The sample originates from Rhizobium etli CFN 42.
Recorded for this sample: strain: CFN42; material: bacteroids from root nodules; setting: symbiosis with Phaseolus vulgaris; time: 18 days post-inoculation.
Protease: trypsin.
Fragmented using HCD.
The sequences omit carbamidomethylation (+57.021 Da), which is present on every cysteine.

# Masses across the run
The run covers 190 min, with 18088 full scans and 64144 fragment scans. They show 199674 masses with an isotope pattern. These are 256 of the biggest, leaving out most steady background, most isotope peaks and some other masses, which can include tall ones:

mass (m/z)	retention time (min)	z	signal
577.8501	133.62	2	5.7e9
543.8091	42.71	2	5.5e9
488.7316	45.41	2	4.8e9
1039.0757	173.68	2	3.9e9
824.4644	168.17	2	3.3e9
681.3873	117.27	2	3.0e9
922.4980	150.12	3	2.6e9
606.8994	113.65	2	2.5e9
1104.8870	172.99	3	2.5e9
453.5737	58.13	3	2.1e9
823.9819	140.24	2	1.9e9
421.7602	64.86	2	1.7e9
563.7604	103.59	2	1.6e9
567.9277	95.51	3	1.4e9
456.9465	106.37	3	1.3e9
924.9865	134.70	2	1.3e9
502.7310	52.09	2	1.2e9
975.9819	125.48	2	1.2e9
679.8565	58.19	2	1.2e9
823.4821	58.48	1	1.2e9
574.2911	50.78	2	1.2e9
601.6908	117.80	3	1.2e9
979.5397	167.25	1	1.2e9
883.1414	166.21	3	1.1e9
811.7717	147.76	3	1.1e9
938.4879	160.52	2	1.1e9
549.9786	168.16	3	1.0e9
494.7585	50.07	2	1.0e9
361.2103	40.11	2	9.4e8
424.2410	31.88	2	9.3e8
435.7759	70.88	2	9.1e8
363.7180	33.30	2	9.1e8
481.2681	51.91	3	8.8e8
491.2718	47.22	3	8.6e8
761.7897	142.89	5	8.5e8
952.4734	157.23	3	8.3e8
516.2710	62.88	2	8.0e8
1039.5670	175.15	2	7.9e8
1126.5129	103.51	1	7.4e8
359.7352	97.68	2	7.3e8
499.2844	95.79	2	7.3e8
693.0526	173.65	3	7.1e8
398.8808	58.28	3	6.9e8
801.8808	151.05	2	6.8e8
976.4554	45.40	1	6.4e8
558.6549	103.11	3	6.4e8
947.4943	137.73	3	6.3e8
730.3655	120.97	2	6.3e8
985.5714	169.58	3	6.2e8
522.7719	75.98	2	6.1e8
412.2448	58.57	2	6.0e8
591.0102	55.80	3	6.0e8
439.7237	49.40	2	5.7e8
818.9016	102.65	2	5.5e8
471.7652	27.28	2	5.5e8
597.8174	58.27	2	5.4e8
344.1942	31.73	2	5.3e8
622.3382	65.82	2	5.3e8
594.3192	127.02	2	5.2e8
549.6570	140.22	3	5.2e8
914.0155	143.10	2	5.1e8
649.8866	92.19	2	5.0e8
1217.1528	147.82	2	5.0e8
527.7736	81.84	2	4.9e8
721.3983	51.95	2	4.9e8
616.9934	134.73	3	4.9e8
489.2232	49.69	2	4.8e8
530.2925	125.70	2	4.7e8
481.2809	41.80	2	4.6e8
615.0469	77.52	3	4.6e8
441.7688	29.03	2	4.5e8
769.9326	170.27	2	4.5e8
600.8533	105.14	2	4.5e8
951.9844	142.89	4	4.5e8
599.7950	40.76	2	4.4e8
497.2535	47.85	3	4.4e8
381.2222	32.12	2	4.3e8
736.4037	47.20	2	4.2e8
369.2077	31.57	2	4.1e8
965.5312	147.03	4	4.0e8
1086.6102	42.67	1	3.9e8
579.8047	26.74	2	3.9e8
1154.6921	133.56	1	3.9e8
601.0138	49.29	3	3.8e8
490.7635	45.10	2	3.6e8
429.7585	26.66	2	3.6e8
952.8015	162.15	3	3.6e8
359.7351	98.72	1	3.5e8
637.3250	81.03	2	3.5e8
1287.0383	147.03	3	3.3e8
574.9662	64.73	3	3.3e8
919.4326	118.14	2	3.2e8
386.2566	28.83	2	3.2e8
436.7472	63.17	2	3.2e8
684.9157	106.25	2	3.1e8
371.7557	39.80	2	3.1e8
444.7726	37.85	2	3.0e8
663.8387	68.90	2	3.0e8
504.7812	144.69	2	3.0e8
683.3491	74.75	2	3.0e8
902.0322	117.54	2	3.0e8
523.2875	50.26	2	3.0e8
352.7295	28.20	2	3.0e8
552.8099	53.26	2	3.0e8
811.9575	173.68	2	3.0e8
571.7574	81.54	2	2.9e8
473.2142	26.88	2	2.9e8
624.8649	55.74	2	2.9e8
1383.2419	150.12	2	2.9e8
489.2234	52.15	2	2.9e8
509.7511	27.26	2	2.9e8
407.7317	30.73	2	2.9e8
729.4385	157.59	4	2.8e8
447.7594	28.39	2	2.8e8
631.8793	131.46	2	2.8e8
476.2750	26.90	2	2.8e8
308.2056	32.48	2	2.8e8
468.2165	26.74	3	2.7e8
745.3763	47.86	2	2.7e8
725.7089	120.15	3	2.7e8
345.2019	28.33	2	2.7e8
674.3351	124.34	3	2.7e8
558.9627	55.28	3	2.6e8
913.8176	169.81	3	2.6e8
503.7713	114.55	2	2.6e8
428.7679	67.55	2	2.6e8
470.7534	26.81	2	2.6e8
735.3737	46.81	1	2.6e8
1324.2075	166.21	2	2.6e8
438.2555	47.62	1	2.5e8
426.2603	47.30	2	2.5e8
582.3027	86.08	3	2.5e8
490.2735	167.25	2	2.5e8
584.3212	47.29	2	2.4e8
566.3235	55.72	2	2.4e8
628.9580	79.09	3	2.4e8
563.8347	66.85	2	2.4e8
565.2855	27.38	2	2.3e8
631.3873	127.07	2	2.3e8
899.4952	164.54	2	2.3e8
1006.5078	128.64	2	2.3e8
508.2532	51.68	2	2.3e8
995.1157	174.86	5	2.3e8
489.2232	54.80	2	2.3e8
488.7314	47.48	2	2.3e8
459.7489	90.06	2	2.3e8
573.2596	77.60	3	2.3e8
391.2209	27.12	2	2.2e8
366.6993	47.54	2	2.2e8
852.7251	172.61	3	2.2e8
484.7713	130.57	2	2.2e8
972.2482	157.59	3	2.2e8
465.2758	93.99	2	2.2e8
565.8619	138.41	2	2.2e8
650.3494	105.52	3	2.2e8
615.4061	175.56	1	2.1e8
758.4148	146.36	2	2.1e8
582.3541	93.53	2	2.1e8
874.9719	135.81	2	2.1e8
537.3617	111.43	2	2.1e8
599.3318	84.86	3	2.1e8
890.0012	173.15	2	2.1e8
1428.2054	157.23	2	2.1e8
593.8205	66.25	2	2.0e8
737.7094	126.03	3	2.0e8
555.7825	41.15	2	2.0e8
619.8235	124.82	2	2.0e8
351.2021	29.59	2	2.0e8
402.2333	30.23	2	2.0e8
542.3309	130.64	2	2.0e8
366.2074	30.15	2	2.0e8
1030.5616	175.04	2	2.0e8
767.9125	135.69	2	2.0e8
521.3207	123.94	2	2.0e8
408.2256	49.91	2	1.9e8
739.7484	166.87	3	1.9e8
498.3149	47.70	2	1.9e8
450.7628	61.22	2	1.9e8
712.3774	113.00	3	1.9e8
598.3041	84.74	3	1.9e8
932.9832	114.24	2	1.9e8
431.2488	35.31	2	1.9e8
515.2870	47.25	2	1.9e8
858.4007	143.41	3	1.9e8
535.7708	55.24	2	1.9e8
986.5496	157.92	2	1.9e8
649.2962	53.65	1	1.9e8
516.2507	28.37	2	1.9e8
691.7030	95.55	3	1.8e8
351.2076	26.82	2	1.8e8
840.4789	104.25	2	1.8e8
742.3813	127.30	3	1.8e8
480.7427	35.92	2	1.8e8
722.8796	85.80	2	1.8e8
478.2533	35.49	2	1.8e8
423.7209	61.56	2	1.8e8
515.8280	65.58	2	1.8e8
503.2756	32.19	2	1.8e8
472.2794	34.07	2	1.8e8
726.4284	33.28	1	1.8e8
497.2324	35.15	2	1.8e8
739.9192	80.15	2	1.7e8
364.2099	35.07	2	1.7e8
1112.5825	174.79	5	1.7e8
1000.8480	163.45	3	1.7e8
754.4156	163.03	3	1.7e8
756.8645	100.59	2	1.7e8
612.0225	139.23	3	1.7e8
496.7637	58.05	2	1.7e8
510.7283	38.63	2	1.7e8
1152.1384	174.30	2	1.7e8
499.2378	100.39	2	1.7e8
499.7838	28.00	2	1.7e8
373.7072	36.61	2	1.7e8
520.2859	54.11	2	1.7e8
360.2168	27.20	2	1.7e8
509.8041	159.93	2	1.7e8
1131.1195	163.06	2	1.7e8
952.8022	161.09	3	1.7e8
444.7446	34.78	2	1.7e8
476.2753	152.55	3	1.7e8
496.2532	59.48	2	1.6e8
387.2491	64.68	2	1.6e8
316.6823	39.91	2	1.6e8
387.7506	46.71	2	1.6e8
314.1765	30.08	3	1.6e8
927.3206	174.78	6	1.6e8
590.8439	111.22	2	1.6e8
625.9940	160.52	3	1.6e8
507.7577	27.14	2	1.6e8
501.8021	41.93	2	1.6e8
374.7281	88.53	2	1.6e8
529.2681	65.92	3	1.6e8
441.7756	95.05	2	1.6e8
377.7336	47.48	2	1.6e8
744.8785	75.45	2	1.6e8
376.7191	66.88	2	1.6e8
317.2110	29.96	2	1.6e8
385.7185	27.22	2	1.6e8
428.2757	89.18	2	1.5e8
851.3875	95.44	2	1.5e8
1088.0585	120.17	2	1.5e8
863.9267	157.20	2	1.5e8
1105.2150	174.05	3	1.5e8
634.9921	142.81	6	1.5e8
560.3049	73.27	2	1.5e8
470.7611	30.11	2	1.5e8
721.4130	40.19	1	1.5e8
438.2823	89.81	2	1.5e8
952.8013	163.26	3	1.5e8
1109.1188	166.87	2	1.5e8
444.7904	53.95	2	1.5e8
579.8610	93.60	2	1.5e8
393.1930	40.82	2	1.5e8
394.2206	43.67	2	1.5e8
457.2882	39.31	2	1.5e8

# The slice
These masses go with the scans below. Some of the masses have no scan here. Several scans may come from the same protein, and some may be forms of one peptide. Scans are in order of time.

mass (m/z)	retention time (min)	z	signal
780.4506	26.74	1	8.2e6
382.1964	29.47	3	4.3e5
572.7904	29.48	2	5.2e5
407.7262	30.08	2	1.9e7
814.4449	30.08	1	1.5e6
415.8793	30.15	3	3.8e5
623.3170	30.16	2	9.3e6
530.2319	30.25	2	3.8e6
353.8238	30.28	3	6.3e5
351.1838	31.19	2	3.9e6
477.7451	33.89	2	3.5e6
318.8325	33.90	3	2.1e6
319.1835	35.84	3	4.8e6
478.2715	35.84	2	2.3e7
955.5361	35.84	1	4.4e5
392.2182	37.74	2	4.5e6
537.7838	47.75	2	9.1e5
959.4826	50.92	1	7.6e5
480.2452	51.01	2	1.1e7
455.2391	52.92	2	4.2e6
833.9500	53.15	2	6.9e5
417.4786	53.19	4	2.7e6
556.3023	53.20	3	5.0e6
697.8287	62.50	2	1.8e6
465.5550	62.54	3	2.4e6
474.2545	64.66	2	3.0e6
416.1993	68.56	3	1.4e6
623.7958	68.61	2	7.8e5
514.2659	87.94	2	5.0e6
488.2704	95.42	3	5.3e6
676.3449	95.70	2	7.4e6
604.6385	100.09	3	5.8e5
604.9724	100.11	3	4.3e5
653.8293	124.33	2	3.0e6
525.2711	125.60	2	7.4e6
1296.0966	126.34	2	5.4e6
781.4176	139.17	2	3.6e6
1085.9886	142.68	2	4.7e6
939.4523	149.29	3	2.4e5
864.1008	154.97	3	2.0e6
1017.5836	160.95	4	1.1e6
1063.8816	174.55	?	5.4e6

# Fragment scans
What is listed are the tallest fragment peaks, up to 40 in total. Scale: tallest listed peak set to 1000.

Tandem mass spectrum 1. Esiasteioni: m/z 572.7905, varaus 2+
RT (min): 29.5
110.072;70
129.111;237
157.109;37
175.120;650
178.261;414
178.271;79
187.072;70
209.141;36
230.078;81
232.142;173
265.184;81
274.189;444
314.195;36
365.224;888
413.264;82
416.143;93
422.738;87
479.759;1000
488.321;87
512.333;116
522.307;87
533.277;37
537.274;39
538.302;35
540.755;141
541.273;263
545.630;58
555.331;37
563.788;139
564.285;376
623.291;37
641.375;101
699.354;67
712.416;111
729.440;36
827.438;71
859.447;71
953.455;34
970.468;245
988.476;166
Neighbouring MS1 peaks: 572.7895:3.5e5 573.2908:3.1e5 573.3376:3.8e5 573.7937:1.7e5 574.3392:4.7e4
Candidate: ADNDAEVVRR
ID confidence: high, 99%
Protein: Hypothetical conserved protein (RHE_CH03048, Q2K5S1)
Peak labels: y1 at 175.120; y6 at 729.440; y6²⁺ at 365.224; y7²⁺ at 422.738; y8²⁺ at 479.759; y9²⁺ at 537.274; b2 at 187.072; b4 at 416.143; b9 at 970.468; y1-H2O at 157.109; y2-NH3 at 314.195; y3-NH3 at 413.264; y4-NH3 at 512.333; y5-NH3 at 641.375; y6-NH3 at 712.416; y7-NH3 at 827.438; precursor-H2O²⁺ at 563.788; int(DN) at 230.078

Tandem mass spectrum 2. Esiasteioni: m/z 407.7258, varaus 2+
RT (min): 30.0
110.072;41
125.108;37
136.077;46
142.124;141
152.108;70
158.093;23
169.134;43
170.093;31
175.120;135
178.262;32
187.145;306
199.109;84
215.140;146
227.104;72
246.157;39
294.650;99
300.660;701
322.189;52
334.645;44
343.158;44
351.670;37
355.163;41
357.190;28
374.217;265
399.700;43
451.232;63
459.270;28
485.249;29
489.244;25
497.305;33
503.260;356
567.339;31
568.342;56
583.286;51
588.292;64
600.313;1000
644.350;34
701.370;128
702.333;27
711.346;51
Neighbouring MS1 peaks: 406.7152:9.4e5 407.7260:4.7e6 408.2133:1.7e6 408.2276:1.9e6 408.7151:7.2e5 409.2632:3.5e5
Candidate: LTPEQAR
ID confidence: high, 99%
Protein: Parvulin-like PPIase (ppiD1, Q2K881)
Peak labels: y1 at 175.120; y2 at 246.157; y3 at 374.217; y4 at 503.260; y5 at 600.313; y5²⁺ at 300.660; b2 at 215.140; y1-NH3 at 158.093; y3-NH3 at 357.190; y4-H2O at 485.249; y5-NH3 at 583.286; a2 at 187.145; int(TP) at 199.109; int(PE) at 227.104; int(PEQ) at 355.163

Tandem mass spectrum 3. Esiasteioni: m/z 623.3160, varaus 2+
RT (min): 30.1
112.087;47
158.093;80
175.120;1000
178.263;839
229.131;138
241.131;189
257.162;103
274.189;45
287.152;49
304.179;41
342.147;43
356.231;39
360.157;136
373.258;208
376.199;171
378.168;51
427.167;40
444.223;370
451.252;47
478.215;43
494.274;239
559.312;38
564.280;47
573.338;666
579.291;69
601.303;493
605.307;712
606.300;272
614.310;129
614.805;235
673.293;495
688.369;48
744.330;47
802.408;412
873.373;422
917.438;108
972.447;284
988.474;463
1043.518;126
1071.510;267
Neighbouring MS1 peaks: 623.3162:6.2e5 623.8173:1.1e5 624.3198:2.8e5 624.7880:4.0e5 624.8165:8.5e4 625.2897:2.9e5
Candidate: TRADNDAEVVR
ID confidence: high, 99%
Protein: Hypothetical conserved protein (RHE_CH03048, Q2K5S1)
Peak labels: y1 at 175.120; y2 at 274.189; y3 at 373.258; y5 at 573.338; y6 at 688.369; y7 at 802.408; y8 at 917.438; y9 at 988.474; b4 at 444.223; b6 at 673.293; b7 at 744.330; b8 at 873.373; b9 at 972.447; b10 at 1071.510; y1-NH3 at 158.093; y2-NH3 at 257.162; y3-NH3 at 356.231; y10-NH3²⁺ at 564.280; b2-NH3 at 241.131; b9-NH3²⁺ at 478.215; a10 at 1043.518; precursor-H2O²⁺ at 614.310; precursor-NH3²⁺ at 614.805; immonium R-NH3 at 112.087

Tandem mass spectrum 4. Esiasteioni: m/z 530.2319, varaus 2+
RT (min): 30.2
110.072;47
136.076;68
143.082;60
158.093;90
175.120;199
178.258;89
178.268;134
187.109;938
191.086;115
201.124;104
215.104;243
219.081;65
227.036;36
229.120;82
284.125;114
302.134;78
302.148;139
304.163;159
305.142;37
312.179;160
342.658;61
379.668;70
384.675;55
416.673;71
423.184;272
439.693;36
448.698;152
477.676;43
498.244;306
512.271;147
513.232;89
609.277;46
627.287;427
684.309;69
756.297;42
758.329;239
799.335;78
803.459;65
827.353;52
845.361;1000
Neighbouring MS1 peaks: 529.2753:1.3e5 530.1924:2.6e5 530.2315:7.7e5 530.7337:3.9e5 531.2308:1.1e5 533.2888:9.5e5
Candidate: DVSMEGEHR
ID confidence: high, 99%
Protein: phosphoenolpyruvate--protein phosphotransferase (ptsP, Q2K3T0)
Peak labels: y1 at 175.120; y2 at 312.179; y4 at 498.244; y5 at 627.287; y6 at 758.329; y6²⁺ at 379.668; y7 at 845.361; y7²⁺ at 423.184; b2 at 215.104; b3 at 302.134; y1-NH3 at 158.093; y5-H2O at 609.277; y5-H2O²⁺ at 305.142; y7-H2O at 827.353; b3-H2O at 284.125; a2 at 187.109; int(SM-CO) at 191.086; int(SM) at 219.081; immonium H at 110.072

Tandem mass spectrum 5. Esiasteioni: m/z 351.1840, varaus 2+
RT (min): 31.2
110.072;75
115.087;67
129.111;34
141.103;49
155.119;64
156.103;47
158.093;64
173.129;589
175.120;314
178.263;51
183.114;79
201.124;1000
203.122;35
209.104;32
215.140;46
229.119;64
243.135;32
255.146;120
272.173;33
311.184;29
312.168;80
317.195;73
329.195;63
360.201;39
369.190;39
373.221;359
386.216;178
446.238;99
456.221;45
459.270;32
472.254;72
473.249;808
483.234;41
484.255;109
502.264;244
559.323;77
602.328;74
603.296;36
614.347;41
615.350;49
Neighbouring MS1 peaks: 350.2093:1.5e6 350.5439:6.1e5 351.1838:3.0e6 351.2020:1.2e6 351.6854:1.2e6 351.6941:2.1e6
Candidate: DLSGGPR
ID confidence: fairly high, 90%
Protein: phosphoenolpyruvate--protein phosphotransferase (ptsP, Q2K3T0)
Peak labels: y1 at 175.120; y2 at 272.173; y3 at 329.195; y4 at 386.216; y5 at 473.249; b2 at 229.119; y1-NH3 at 158.093; y2-NH3 at 255.146; y3-H2O at 311.184; y3-NH3 at 312.168; y4-NH3 at 369.190; y5-NH3 at 456.221; a2 at 201.124

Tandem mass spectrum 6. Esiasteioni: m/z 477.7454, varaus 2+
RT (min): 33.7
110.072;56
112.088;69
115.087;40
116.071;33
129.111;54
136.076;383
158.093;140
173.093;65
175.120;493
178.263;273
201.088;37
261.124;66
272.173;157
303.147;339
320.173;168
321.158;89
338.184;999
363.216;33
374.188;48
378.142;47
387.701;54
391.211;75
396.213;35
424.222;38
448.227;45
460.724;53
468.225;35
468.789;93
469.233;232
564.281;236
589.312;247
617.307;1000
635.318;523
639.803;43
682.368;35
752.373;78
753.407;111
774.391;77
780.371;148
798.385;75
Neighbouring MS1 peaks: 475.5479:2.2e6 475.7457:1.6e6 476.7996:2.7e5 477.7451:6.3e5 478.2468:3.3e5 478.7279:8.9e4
Candidate: YRAPEYR
ID confidence: high, 99%
Protein: Parvulin-like PPIase (ppiD1, Q2K881)
Peak labels: y1 at 175.120; y2 at 338.184; y4 at 564.281; y5 at 635.318; y6²⁺ at 396.213; b2 at 320.173; b3 at 391.211; b5 at 617.307; b6 at 780.371; y1-NH3 at 158.093; y2-NH3 at 321.158; y6-NH3 at 774.391; y6-NH3²⁺ at 387.701; b2-NH3 at 303.147; b3-NH3 at 374.188; a3 at 363.216; a5 at 589.312; a6 at 752.373; precursor-NH3²⁺ at 469.233; immonium R-NH3 at 112.088; immonium Y at 136.076

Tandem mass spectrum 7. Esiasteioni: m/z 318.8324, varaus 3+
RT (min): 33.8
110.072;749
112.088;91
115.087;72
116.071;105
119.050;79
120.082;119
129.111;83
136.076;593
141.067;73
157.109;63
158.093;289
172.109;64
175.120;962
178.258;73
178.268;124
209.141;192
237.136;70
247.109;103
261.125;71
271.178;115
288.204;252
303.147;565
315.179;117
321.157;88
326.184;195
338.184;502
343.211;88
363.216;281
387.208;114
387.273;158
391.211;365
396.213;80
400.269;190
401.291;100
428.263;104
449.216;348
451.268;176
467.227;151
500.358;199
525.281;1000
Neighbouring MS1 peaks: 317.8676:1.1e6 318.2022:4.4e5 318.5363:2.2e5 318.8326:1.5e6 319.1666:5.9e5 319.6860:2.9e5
The same neutral mass as scan 6, in a different charge state and at about the same time. The peaks in common include that scan's b3, y1, y2 and y6²⁺.
Candidate: YRAPEYR
ID confidence: high, 99%
Protein: Parvulin-like PPIase (ppiD1, Q2K881)
Peak labels: y1 at 175.120; y2 at 338.184; y3 at 467.227; y6²⁺ at 396.213; b3 at 391.211; y1-H2O at 157.109; y1-NH3 at 158.093; y2-NH3 at 321.157; y3-H2O at 449.216; y6-H2O²⁺ at 387.208; b2-NH3 at 303.147; a3 at 363.216; immonium R-NH3 at 112.088; immonium Y at 136.076

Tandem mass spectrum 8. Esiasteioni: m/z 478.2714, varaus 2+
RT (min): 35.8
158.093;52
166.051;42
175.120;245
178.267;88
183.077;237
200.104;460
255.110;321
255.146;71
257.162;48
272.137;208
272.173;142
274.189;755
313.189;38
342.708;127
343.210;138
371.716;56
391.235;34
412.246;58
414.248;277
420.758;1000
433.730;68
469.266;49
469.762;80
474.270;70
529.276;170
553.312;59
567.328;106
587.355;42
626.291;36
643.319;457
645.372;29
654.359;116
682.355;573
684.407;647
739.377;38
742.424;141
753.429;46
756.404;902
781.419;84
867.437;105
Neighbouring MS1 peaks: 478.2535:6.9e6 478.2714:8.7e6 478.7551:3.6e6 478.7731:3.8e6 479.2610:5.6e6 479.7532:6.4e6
Candidate: DRPIAEVR
ID confidence: high, 99%
Protein: Parvulin-like PPIase (ppiD1, Q2K881)
Peak labels: y1 at 175.120; y2 at 274.189; y4 at 474.270; y5 at 587.355; y6 at 684.407; y6²⁺ at 342.708; y7²⁺ at 420.758; b2 at 272.137; b5 at 553.312; b6 at 682.355; b7 at 781.419; y1-NH3 at 158.093; y2-NH3 at 257.162; y7-NH3²⁺ at 412.246; b2-NH3 at 255.110; a6 at 654.359; a7 at 753.429; precursor-H2O²⁺ at 469.266; precursor-NH3²⁺ at 469.762
Further peaks fit a co-eluting peptide: AQLNDAAPR (2+), giving b2 at 200.104; y2 at 272.173; b3 at 313.189; y3 at 343.210; y4 at 414.248; y5 at 529.276; y6 at 643.319; y7 at 756.404

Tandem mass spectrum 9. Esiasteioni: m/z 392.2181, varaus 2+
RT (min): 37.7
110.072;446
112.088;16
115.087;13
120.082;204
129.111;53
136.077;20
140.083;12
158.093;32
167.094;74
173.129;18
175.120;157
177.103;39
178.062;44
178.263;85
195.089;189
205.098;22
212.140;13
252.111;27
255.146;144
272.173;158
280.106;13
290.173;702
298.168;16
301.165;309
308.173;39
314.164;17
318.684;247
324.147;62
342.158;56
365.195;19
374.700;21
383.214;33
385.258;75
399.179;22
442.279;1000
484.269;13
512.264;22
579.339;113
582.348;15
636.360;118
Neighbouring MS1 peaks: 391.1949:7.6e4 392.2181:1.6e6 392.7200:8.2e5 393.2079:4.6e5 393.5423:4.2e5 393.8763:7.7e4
Candidate: FGHGLPR
ID confidence: high, 99%
Protein: phosphoenolpyruvate--protein phosphotransferase (ptsP, Q2K3T0)
Peak labels: y1 at 175.120; y2 at 272.173; y3 at 385.258; y4 at 442.279; y5 at 579.339; y5²⁺ at 290.173; y6 at 636.360; y6²⁺ at 318.684; b2 at 205.098; b3 at 342.158; b4 at 399.179; b5 at 512.264; y1-NH3 at 158.093; y2-NH3 at 255.146; b3-H2O at 324.147; a2 at 177.103; a3 at 314.164; a5 at 484.269; precursor-H2O²⁺ at 383.214; int(GH-CO) at 167.094; int(GH) at 195.089; int(GHG) at 252.111; int(HGL) at 308.173; int(GHGL) at 365.195; immonium H at 110.072; immonium R-NH3 at 112.088; immonium F at 120.082

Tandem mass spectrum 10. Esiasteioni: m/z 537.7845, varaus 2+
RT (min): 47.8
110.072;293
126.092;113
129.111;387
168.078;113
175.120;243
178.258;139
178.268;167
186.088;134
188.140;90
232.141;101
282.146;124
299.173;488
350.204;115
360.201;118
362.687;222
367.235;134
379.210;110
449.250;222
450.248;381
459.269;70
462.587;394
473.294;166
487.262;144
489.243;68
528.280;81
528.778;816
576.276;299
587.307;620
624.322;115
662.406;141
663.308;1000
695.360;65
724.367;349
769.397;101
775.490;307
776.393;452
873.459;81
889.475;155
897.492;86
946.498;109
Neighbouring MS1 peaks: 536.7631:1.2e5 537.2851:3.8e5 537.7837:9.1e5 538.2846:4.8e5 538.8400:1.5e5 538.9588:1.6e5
Candidate: QGLISSEAGGR
ID confidence: high, 99%
Protein: Hypothetical conserved protein (RHE_CH03032, Q2K5T7)
Peak labels: y1 at 175.120; y2 at 232.141; y4 at 360.201; y5 at 489.243; y6 at 576.276; y7 at 663.308; y8 at 776.393; y9 at 889.475; y10 at 946.498; b2 at 186.088; b3 at 299.173; b2-H2O at 168.078; b3-NH3 at 282.146; precursor-H2O²⁺ at 528.778

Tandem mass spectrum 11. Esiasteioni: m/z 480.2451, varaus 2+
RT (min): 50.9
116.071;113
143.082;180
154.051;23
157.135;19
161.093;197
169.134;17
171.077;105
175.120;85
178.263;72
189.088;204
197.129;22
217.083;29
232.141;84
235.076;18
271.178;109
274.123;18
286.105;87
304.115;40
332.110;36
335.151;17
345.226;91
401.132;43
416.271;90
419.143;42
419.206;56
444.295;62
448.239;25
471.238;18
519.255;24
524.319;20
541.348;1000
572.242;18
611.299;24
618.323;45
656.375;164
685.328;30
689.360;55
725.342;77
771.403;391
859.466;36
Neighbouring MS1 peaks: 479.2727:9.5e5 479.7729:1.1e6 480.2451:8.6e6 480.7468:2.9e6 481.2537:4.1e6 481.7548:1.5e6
Candidate: STDDPVLGR
ID confidence: high, 99%
Protein: Parvulin-like PPIase (ppiD1, Q2K881)
Peak labels: y1 at 175.120; y2 at 232.141; y3 at 345.226; y4 at 444.295; y5 at 541.348; y5²⁺ at 271.178; y6 at 656.375; y7 at 771.403; b2 at 189.088; b3 at 304.115; b4 at 419.143; y5-NH3 at 524.319; b2-H2O at 171.077; b3-H2O at 286.105; b4-H2O at 401.132; a2 at 161.093; precursor-H2O²⁺ at 471.238; int(PV-CO) at 169.134; int(PV) at 197.129; int(TD) at 217.083; int(TDD) at 332.110
Further peaks fit a co-eluting peptide: VGLAVESQR (2+), giving y4 at 519.255; y5 at 618.323; y6 at 689.360; y8 at 859.466

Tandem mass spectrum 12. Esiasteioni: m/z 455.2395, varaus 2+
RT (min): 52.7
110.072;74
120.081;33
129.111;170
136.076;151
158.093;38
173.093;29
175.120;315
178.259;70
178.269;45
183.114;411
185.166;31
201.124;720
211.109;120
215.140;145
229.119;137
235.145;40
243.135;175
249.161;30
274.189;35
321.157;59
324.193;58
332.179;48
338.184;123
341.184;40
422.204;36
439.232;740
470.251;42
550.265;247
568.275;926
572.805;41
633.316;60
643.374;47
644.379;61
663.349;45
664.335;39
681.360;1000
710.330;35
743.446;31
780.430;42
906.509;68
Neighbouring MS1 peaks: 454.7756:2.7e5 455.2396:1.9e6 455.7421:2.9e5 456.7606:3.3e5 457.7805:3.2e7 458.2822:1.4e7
Candidate: EVLETYR
ID confidence: high, 99%
Protein: phosphoenolpyruvate--protein phosphotransferase (ptsP, Q2K3T0)
Peak labels: y1 at 175.120; y2 at 338.184; y3 at 439.232; y4 at 568.275; y5 at 681.360; y5²⁺ at 341.184; y6 at 780.430; b2 at 229.119; y1-NH3 at 158.093; y2-NH3 at 321.157; y3-NH3 at 422.204; y4-H2O at 550.265; y5-H2O at 663.349; y5-NH3 at 664.335; y5-H2O²⁺ at 332.179; b2-H2O at 211.109; b3-H2O at 324.193; a2 at 201.124; int(LE-CO) at 215.140; int(LE) at 243.135; immonium Y at 136.076

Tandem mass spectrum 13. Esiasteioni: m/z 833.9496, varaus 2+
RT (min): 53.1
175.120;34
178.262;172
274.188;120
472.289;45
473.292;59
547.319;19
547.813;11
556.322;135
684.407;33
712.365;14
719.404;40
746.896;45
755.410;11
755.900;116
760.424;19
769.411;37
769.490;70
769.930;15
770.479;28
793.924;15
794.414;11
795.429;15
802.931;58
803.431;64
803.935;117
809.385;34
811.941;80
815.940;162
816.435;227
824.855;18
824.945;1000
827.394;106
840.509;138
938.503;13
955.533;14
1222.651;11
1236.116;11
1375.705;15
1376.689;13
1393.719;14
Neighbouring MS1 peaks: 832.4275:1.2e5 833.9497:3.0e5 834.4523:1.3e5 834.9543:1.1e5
Compared with scan 8, the neutral mass is about 711.36 Da heavier. Recurring here: that scan's y1, y2 and y6. Shifted by that mass: scan 8's b6 to 1393.719 (b12 here).
Candidate: EITPDRDRPIAEVR
ID confidence: high, 99%
Protein: Parvulin-like PPIase (ppiD1, Q2K881)
Peak labels: y1 at 175.120; y2 at 274.188; y6 at 684.407; y7 at 840.509; y8 at 955.533; y9²⁺ at 556.322; b6 at 712.365; b7 at 827.394; b12 at 1393.719; b13²⁺ at 746.896; y8-NH3 at 938.503; y9-H2O²⁺ at 547.319; y9-NH3²⁺ at 547.813; y13-H2O²⁺ at 760.424; b7-H2O at 809.385; b12-H2O at 1375.705; b12-NH3 at 1376.689; precursor-H2O²⁺ at 824.945

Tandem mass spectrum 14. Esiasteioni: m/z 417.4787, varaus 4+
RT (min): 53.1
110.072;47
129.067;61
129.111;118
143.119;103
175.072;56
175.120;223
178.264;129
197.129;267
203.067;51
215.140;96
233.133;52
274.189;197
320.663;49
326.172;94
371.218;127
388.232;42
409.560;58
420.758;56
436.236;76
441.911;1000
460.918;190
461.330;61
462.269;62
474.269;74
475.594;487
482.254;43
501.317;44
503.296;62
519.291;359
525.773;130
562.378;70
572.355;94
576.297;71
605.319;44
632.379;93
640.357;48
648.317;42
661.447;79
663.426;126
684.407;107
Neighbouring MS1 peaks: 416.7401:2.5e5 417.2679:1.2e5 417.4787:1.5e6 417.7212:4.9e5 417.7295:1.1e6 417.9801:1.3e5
The same neutral mass as scan 13, at another charge and at about the same time. Recurring here: scan 13's y1, y2 and y6.
Candidate: EITPDRDRPIAEVR
ID confidence: high, 99%
Protein: Parvulin-like PPIase (ppiD1, Q2K881)
Peak labels: y1 at 175.120; y2 at 274.189; y4 at 474.269; y6 at 684.407; y7²⁺ at 420.758; y9³⁺ at 371.218; y10³⁺ at 409.560; y11³⁺ at 441.911; y12³⁺ at 475.594; y10-NH3²⁺ at 605.319; b3-H2O at 326.172; a2 at 215.140

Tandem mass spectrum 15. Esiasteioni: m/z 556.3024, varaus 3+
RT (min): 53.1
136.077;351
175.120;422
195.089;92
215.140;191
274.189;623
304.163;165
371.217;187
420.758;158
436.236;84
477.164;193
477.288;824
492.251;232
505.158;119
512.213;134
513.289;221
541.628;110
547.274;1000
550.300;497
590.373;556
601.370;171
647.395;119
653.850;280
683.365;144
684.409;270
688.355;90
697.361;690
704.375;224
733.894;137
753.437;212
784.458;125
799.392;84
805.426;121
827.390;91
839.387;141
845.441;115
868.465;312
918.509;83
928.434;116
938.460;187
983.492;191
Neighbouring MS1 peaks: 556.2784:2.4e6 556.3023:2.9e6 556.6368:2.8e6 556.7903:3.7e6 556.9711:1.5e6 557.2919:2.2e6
The same neutral mass as scan 14, in a different charge state and at about the same time. Shared peaks include scan 14's y1, y2, y6 and y7²⁺.
Candidate: EITPDRDRPIAEVR
ID confidence: fairly high, 90%
Protein: Parvulin-like PPIase (ppiD1, Q2K881)
Peak labels: y1 at 175.120; y2 at 274.189; y6 at 684.409; y7²⁺ at 420.758; y13³⁺ at 513.289; b7 at 827.390; b8 at 983.492; b8²⁺ at 492.251; b12²⁺ at 697.361; y11-NH3²⁺ at 653.850; y12-NH3²⁺ at 704.375; b12-H2O²⁺ at 688.355; a2 at 215.140; precursor-H2O³⁺ at 550.300

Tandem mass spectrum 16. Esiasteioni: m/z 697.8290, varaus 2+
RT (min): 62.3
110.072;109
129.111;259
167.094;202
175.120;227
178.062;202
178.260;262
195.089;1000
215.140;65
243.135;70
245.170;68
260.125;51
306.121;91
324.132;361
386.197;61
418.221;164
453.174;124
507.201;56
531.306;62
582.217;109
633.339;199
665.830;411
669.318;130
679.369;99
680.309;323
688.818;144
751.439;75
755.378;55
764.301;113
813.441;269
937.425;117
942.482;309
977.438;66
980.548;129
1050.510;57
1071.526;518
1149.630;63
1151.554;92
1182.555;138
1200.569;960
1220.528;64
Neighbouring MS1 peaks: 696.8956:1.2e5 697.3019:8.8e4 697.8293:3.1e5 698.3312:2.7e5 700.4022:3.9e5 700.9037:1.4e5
Candidate: GHEEENPALGWR
ID confidence: high, 99%
Protein: phosphoenolpyruvate--protein phosphotransferase (ptsP, Q2K3T0)
Peak labels: y1 at 175.120; y3 at 418.221; y4 at 531.306; y7 at 813.441; y8 at 942.482; y9 at 1071.526; y10 at 1200.569; y11²⁺ at 669.318; b2 at 195.089; b3 at 324.132; b4 at 453.174; b5 at 582.217; b9 at 977.438; b11 at 1220.528; y10-H2O at 1182.555; b3-H2O at 306.121; a2 at 167.094; precursor-H2O²⁺ at 688.818; immonium H at 110.072

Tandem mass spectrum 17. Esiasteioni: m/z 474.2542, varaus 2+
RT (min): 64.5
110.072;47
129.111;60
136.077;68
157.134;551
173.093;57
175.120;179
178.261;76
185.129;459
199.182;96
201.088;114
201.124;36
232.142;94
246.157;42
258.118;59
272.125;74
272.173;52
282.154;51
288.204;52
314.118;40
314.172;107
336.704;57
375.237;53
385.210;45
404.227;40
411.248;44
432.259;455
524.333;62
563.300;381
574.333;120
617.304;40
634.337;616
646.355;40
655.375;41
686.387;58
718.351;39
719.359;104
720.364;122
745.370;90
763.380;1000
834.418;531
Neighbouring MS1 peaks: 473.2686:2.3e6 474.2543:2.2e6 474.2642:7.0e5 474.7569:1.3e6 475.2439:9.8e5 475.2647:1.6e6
Candidate: LAEAMGSLR
ID confidence: high, 99%
Protein: phosphoenolpyruvate--protein phosphotransferase (ptsP, Q2K3T0)
Peak labels: y1 at 175.120; y2 at 288.204; y3 at 375.237; y4 at 432.259; y5 at 563.300; y5²⁺ at 282.154; y6 at 634.337; y7 at 763.380; y8 at 834.418; b2 at 185.129; b3 at 314.172; b4 at 385.210; y6-NH3 at 617.304; y7-H2O at 745.370; a2 at 157.134; int(AE-CO) at 173.093; int(AE) at 201.088; int(SL) at 201.124; int(AEA) at 272.125

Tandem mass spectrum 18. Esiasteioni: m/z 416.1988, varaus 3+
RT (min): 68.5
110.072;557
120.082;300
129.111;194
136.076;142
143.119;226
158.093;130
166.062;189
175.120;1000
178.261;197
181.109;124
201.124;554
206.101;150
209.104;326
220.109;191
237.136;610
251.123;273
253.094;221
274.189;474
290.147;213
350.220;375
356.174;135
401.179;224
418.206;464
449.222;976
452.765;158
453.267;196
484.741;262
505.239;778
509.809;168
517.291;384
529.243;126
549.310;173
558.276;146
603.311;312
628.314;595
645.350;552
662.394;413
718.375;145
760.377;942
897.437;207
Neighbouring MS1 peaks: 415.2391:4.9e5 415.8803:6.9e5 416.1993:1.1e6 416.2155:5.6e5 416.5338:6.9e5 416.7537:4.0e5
Candidate: MFAHDQGWVR
ID confidence: high, 99%
Protein: phosphoenolpyruvate--protein phosphotransferase (ptsP, Q2K3T0)
Peak labels: y1 at 175.120; y2 at 274.189; y4 at 517.291; y5 at 645.350; y6 at 760.377; y7 at 897.437; y7²⁺ at 449.222; y8²⁺ at 484.741; y9²⁺ at 558.276; y1-NH3 at 158.093; a2 at 251.123; int(AH-CO) at 181.109; int(AH) at 209.104; int(HD) at 253.094; int(FAH) at 356.174; immonium H at 110.072; immonium F at 120.082

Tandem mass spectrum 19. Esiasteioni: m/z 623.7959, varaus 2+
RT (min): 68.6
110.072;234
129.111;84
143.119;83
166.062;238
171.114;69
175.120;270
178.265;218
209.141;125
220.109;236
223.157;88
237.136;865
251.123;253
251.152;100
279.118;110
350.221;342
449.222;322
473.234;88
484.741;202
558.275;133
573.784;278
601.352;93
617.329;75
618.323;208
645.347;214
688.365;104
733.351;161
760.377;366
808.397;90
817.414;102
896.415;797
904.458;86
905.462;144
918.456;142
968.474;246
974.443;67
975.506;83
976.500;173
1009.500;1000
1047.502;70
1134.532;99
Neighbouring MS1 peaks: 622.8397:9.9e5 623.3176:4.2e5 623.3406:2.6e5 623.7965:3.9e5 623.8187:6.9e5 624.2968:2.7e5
Same neutral mass as scan 18, in a different charge state and at about the same time. Shared peaks include that scan's y1, y5, y6, y7²⁺, y8²⁺ and y9²⁺.
Candidate: MFAHDQGWVR
ID confidence: high, 99%
Protein: phosphoenolpyruvate--protein phosphotransferase (ptsP, Q2K3T0)
Peak labels: y1 at 175.120; y5 at 645.347; y6 at 760.377; y7²⁺ at 449.222; y8 at 968.474; y8²⁺ at 484.741; y9²⁺ at 558.275; b2 at 279.118; a2 at 251.123; immonium H at 110.072

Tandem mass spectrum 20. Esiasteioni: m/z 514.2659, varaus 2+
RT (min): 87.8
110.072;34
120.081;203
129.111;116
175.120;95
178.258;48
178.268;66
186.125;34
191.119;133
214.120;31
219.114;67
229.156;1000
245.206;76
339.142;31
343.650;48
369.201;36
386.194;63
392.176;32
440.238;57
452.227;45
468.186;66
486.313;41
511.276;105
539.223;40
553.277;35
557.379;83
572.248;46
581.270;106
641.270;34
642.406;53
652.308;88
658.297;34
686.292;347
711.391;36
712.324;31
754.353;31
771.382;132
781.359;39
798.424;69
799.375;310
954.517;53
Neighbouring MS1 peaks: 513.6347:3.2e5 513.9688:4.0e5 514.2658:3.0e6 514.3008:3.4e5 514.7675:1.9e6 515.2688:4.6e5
Candidate: FAESHNIPL
ID confidence: fairly high, 95%
Protein: phosphoenolpyruvate--protein phosphotransferase (ptsP, Q2K3T0)
Peak labels: y2 at 229.156; b2 at 219.114; b5 at 572.248; b6 at 686.292; b6²⁺ at 343.650; b7 at 799.375; b7-H2O at 781.359; a2 at 191.119; a6 at 658.297; a7 at 771.382; int(SHN) at 339.142; int(SHNI) at 452.227; int(ESHN) at 468.186; immonium H at 110.072; immonium F at 120.081

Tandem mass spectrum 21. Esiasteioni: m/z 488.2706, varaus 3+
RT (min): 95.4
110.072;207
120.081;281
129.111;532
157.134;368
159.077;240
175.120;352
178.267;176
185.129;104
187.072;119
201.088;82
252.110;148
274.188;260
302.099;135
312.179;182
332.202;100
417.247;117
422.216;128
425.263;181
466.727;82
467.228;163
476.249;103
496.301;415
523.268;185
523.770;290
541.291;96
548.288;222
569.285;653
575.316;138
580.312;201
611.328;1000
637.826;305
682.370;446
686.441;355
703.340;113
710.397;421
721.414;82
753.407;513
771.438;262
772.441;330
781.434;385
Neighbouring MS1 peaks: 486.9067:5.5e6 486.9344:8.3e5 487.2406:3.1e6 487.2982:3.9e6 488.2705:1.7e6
Candidate: HNIGFLAVDAIHR
ID confidence: high, 99%
Protein: Peptidyl-tRNA hydrolase (pth, Q2K5U1)
Peak labels: y1 at 175.120; y2 at 312.179; y3 at 425.263; y4 at 496.301; y5 at 611.328; y6 at 710.397; y7 at 781.434; b2 at 252.110; b4 at 422.216; b5 at 569.285; b6 at 682.370; b7 at 753.407; y10-NH3²⁺ at 541.291; int(LA-CO) at 157.134; int(DA-CO) at 159.077; int(LA) at 185.129; int(DA) at 187.072; immonium H at 110.072; immonium F at 120.081

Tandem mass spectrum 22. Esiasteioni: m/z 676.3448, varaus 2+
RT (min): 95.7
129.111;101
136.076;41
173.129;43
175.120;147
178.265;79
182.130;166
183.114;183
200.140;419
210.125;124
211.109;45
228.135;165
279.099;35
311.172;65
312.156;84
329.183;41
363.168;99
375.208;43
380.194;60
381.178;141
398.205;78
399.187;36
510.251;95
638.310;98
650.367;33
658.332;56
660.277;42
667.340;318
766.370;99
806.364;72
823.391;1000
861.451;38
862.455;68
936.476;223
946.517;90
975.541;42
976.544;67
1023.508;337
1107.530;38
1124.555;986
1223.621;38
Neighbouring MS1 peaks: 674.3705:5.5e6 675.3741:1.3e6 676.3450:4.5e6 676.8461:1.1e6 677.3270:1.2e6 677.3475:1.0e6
Candidate: QVTSIGQQFGMR
ID confidence: high, 99%
Protein: Parvulin-like PPIase (ppiD1, Q2K881)
Peak labels: y1 at 175.120; y4 at 510.251; y5 at 638.310; y6 at 766.370; y7 at 823.391; y8 at 936.476; y9 at 1023.508; y10 at 1124.555; y11 at 1223.621; b2 at 228.135; b3 at 329.183; y7-NH3 at 806.364; y10-NH3 at 1107.530; b2-H2O at 210.125; b2-NH3 at 211.109; b3-H2O at 311.172; b3-NH3 at 312.156; b4-H2O at 398.205; b4-NH3 at 399.187; a2 at 200.140; precursor-H2O²⁺ at 667.340

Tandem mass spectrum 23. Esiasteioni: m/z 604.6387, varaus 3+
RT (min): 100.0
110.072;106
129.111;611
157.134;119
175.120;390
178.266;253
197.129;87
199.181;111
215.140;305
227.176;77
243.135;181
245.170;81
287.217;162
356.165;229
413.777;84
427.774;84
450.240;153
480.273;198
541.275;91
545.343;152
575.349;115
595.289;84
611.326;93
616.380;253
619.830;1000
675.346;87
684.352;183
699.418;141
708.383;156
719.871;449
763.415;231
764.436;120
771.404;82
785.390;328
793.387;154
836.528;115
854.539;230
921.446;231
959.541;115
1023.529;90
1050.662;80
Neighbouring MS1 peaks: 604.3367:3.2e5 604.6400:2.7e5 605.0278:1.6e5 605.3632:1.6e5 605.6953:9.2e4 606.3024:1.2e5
Candidate: ELMAEPLEPQDRLDR
ID confidence: fairly high, 90%
Protein: phosphoenolpyruvate--protein phosphotransferase (ptsP, Q2K3T0)
Peak labels: y1 at 175.120; y7²⁺ at 450.240; y10²⁺ at 619.830; y11²⁺ at 684.352; y12²⁺ at 719.871; y13²⁺ at 785.390; b2 at 243.135; y11-H2O²⁺ at 675.346; b3-H2O at 356.165; a2 at 215.140

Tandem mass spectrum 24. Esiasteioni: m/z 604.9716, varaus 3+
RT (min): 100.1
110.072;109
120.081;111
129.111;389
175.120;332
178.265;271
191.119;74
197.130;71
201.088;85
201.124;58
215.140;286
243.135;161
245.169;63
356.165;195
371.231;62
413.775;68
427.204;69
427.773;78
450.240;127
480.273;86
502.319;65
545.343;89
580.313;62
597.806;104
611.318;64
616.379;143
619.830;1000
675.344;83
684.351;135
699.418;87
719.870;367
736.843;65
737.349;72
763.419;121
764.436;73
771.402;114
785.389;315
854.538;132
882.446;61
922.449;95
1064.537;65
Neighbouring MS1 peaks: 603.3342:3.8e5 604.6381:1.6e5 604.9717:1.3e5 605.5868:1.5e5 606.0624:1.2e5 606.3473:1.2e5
Candidate: ELMAEPLEPQDRLDR as its M+1 isotope
ID confidence: fairly high, 90%
Protein: phosphoenolpyruvate--protein phosphotransferase (ptsP, Q2K3T0)
Peak labels: y1 at 175.120; y7²⁺ at 450.240; y10²⁺ at 619.830; y11²⁺ at 684.351; y12²⁺ at 719.870; y13²⁺ at 785.389; b2 at 243.135; y7-NH3 at 882.446; y10-NH3²⁺ at 611.318; y11-H2O²⁺ at 675.344; b3-H2O at 356.165; b4-H2O at 427.204; a2 at 215.140; int(AE) at 201.088

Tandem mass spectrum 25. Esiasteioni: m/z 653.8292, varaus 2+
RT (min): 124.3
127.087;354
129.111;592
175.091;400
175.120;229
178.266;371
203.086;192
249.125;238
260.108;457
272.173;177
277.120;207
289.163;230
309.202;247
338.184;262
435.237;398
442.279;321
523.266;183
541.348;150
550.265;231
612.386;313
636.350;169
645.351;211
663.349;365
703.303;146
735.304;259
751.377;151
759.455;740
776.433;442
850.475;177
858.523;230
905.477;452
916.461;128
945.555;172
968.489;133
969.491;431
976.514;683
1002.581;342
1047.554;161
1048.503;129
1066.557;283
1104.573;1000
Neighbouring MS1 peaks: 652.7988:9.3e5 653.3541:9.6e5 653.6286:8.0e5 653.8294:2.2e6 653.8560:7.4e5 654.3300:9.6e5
Candidate: AMGAAELLDYPR
ID confidence: high, 99%
Protein: phosphoenolpyruvate--protein phosphotransferase (ptsP, Q2K3T0)
Peak labels: y1 at 175.120; y2 at 272.173; y3 at 435.237; y4 at 550.265; y5 at 663.349; y6 at 776.433; y7 at 905.477; y8 at 976.514; y9 at 1047.554; y10 at 1104.573; b2 at 203.086; b3 at 260.108; a2 at 175.091
Further peaks fit a co-eluting peptide: ATMGSVFAVPVAR (2+), giving y4 at 442.279; y5 at 541.348; y6 at 612.386; y7 at 759.455; y8 at 858.523; y9 at 945.555; y10 at 1002.581

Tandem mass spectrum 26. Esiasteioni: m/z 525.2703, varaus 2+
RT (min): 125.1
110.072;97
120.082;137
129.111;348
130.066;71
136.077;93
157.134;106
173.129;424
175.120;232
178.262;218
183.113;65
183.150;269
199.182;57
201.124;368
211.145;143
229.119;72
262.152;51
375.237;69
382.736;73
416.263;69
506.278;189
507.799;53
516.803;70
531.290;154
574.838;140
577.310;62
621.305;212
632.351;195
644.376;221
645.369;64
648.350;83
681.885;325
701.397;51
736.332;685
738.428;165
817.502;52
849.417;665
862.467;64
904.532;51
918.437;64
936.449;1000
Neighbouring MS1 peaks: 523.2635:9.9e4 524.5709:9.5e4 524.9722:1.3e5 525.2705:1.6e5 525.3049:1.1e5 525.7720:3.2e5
Candidate: ISIDDMLSR
ID confidence: high, 99%
Protein: phosphoenolpyruvate--protein phosphotransferase (ptsP, Q2K3T0)
Peak labels: y1 at 175.120; y2 at 262.152; y3 at 375.237; y4 at 506.278; y5 at 621.305; y6 at 736.332; y7 at 849.417; y8 at 936.449; b2 at 201.124; y8-H2O at 918.437; b2-H2O at 183.113; a2 at 173.129; int(ID) at 229.119

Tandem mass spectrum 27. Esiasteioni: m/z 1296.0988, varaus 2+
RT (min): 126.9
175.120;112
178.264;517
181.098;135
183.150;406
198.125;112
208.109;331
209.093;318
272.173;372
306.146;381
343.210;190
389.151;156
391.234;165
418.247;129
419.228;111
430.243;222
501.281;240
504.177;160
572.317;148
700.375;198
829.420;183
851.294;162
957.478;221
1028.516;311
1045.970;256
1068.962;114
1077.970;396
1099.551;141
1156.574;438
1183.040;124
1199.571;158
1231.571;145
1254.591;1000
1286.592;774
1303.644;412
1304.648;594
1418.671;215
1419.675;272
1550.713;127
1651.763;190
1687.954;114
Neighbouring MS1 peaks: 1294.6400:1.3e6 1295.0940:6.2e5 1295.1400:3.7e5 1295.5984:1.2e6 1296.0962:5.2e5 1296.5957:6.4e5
Candidate: unidentified
A peptide near this m/z would explain some peaks: QPPLPSGM[Oxidation]DTMDFGAAQEQAASAPR (2+), giving y1 at 175.120; y2 at 272.173; y3 at 343.210; y4 at 430.243; y5 at 501.281; y6 at 572.317; y7 at 700.375; y8 at 829.420; y9 at 957.478; y10 at 1028.516; y11 at 1099.551; y12 at 1156.574; y13 at 1303.644; y14 at 1418.671

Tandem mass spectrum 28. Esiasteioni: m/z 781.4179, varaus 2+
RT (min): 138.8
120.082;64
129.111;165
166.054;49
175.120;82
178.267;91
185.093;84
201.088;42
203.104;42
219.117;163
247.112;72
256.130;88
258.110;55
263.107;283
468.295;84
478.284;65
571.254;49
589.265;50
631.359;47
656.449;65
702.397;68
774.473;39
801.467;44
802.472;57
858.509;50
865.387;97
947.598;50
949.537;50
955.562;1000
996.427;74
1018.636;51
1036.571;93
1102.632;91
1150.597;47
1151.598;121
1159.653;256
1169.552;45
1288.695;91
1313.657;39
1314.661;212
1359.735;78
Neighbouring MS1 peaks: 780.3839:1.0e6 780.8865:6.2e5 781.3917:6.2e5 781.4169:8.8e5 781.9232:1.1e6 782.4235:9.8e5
Candidate: TTAEGFPSDAIILAR
ID confidence: high, 99%
Protein: phosphoenolpyruvate--protein phosphotransferase (ptsP, Q2K3T0)
Peak labels: y1 at 175.120; y6 at 656.449; y8 at 858.509; y9 at 955.562; y9²⁺ at 478.284; y10 at 1102.632; y11 at 1159.653; y12 at 1288.695; y13 at 1359.735; b2 at 203.104; b2-H2O at 185.093; b3-H2O at 256.130; b6-H2O at 589.265; int(AE) at 201.088; int(AEG) at 258.110; immonium F at 120.082

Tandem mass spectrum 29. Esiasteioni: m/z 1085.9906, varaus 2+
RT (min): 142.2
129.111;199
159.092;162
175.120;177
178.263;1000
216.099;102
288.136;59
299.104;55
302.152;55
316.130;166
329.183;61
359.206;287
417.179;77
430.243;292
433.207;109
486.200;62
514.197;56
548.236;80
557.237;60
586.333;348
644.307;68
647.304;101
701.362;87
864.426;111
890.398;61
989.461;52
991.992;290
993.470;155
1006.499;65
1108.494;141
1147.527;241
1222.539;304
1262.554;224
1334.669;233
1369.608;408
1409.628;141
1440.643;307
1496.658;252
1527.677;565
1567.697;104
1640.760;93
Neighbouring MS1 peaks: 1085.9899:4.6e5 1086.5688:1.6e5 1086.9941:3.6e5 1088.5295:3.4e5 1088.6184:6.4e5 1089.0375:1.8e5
Candidate: WETNLSAFNDEYDGVAPSR
ID confidence: high, 99%
Protein: Hypothetical conserved protein (RHE_CH00430, Q2KD34)
Peak labels: y1 at 175.120; y3 at 359.206; y4 at 430.243; y6 at 586.333; y7 at 701.362; y8 at 864.426; y9 at 993.470; y10 at 1108.494; y11 at 1222.539; y12 at 1369.608; y13 at 1440.643; y14 at 1527.677; y15 at 1640.760; b2 at 316.130; b3 at 417.179; b5 at 644.307; b4-NH3 at 514.197; a2 at 288.136; int(TN) at 216.099; int(TNL) at 329.183; immonium W at 159.092

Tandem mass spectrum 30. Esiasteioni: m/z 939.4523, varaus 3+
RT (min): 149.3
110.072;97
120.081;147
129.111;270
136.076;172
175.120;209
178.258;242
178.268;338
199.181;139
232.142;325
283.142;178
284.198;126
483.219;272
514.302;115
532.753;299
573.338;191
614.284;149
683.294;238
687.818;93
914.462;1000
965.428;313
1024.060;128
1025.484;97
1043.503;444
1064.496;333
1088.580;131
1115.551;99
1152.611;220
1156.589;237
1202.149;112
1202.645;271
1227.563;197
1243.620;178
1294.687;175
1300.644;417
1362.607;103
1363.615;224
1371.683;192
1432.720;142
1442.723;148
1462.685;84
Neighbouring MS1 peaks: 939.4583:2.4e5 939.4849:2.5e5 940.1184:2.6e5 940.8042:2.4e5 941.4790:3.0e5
Candidate: MGAHTANPGQVYFAAGSLEPEDIIDGR
ID confidence: high, 99%
Protein: NTP pyrophosphohydrolase protein, MuT/nudix family (RHE_CH02721, Q2K6P5)
Peak labels: y1 at 175.120; y2 at 232.142; y5 at 573.338; y8 at 914.462; y9 at 1043.503; y10 at 1156.589; y11 at 1243.620; y12 at 1300.644; y13 at 1371.683; y14 at 1442.723; b7 at 683.294; b10 at 965.428; b10²⁺ at 483.219; b11 at 1064.496; b11²⁺ at 532.753; b12 at 1227.563; b12²⁺ at 614.284; b13²⁺ at 687.818; y21-H2O²⁺ at 1115.551; int(ANP) at 283.142; immonium H at 110.072; immonium F at 120.081; immonium Y at 136.076

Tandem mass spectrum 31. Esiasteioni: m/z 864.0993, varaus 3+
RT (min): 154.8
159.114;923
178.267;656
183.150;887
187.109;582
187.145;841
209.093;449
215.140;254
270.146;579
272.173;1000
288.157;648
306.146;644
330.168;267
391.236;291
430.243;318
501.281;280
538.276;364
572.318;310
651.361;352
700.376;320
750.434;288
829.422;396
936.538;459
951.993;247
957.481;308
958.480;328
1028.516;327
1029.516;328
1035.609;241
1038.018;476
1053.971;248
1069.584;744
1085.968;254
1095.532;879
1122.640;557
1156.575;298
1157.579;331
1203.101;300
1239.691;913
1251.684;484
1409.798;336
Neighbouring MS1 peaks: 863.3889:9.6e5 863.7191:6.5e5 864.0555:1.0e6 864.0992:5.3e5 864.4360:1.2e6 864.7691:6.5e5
Candidate: SVTIDGDTYNDGIGLGYVVLHEPR
ID confidence: high, 99%
Protein: phosphoenolpyruvate--protein phosphotransferase (ptsP, Q2K3T0)
Peak labels: y2 at 272.173; y4 at 538.276; y5 at 651.361; y6 at 750.434; y9 at 1069.584; y11 at 1239.691; y13 at 1409.798; y17²⁺ at 951.993; y19²⁺ at 1038.018; b2 at 187.109; b3 at 288.157; b3-H2O at 270.146; a2 at 159.114; int(TI-CO) at 187.145; int(TI) at 215.140; int(TID) at 330.168

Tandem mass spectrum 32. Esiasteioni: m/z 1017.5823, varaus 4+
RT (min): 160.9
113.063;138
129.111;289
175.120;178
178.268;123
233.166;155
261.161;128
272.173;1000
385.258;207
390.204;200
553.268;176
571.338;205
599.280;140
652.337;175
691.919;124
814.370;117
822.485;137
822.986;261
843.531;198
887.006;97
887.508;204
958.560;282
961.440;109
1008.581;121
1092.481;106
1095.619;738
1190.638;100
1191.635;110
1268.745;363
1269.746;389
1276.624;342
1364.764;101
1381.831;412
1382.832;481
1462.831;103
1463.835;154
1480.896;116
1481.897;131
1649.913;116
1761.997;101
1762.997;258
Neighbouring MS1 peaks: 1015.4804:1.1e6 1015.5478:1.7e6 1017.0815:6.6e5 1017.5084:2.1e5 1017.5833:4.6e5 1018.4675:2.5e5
Candidate: not identified

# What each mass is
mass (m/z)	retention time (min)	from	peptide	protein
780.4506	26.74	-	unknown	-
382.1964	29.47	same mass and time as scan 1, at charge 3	ADNDAEVVRR	Hypothetical conserved protein (Q2K5S1)
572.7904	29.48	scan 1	ADNDAEVVRR	Hypothetical conserved protein (Q2K5S1)
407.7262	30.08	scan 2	LTPEQAR	ppiD1
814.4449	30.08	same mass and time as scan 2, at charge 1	LTPEQAR	ppiD1
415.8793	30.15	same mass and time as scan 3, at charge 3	TRADNDAEVVR	Hypothetical conserved protein (Q2K5S1)
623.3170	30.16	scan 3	TRADNDAEVVR	Hypothetical conserved protein (Q2K5S1)
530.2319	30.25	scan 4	DVSMEGEHR	ptsP
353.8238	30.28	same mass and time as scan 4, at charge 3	DVSMEGEHR	ptsP
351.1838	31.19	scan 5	DLSGGPR	ptsP
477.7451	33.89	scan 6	YRAPEYR	ppiD1
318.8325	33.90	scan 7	YRAPEYR	ppiD1
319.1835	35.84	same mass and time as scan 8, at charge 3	DRPIAEVR	ppiD1
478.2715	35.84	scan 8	DRPIAEVR	ppiD1
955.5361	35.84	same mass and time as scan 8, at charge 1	DRPIAEVR	ppiD1
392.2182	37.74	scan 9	FGHGLPR	ptsP
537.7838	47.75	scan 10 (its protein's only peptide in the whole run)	QGLISSEAGGR	Hypothetical conserved protein (Q2K5T7) (rests on one peptide)
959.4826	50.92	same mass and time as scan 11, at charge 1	STDDPVLGR	ppiD1
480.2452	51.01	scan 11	STDDPVLGR	ppiD1
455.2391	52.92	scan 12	EVLETYR	ptsP
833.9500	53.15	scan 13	EITPDRDRPIAEVR	ppiD1
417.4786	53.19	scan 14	EITPDRDRPIAEVR	ppiD1
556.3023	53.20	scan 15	EITPDRDRPIAEVR	ppiD1
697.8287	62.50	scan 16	GHEEENPALGWR	ptsP
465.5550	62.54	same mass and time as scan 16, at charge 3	GHEEENPALGWR	ptsP
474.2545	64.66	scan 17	LAEAMGSLR	ptsP
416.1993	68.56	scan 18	MFAHDQGWVR	ptsP
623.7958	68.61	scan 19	MFAHDQGWVR	ptsP
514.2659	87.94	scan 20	FAESHNIPL	ptsP
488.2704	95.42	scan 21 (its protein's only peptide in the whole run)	HNIGFLAVDAIHR	pth (rests on one peptide)
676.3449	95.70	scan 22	QVTSIGQQFGMR	ppiD1
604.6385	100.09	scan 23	ELMAEPLEPQDRLDR	ptsP
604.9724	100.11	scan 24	ELMAEPLEPQDRLDR as its M+1 isotope	ptsP
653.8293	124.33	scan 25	AMGAAELLDYPR	ptsP
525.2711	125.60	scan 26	ISIDDMLSR	ptsP
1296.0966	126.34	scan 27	unknown	-
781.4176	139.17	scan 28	TTAEGFPSDAIILAR	ptsP
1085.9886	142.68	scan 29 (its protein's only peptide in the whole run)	WETNLSAFNDEYDGVAPSR	Hypothetical conserved protein (Q2KD34) (rests on one peptide)
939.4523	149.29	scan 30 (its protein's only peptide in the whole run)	MGAHTANPGQVYFAAGSLEPEDIIDGR	NTP pyrophosphohydrolase protein, MuT/nudix family (Q2K6P5) (rests on one peptide)
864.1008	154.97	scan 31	SVTIDGDTYNDGIGLGYVVLHEPR	ptsP
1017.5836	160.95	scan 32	unknown	-
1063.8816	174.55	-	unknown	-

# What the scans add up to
- Scans 1 and 3: 2 peptides of Hypothetical conserved protein (RHE_CH03048, Q2K5S1). These scans cover residues 17-28 of its 61 residues.
- Scans 2, 6, 7, 8, 11, 13, 14, 15 and 22: 6 peptides of Parvulin-like PPIase (ppiD1, Q2K881). These scans cover residues 79-97, 240-246, 485-498 and 551-559 of its 646 residues.
- Scans 4, 5, 9, 12, 16, 17, 18, 19, 20, 23, 24, 25, 26, 28 and 31: 13 peptides of phosphoenolpyruvate--protein phosphotransferase (ptsP, Q2K3T0). These scans cover residues 3-9, 17-31, 180-203, 221-238, 240-265, 325-351, 525-536, 594-600 and 747-755 of its 755 residues.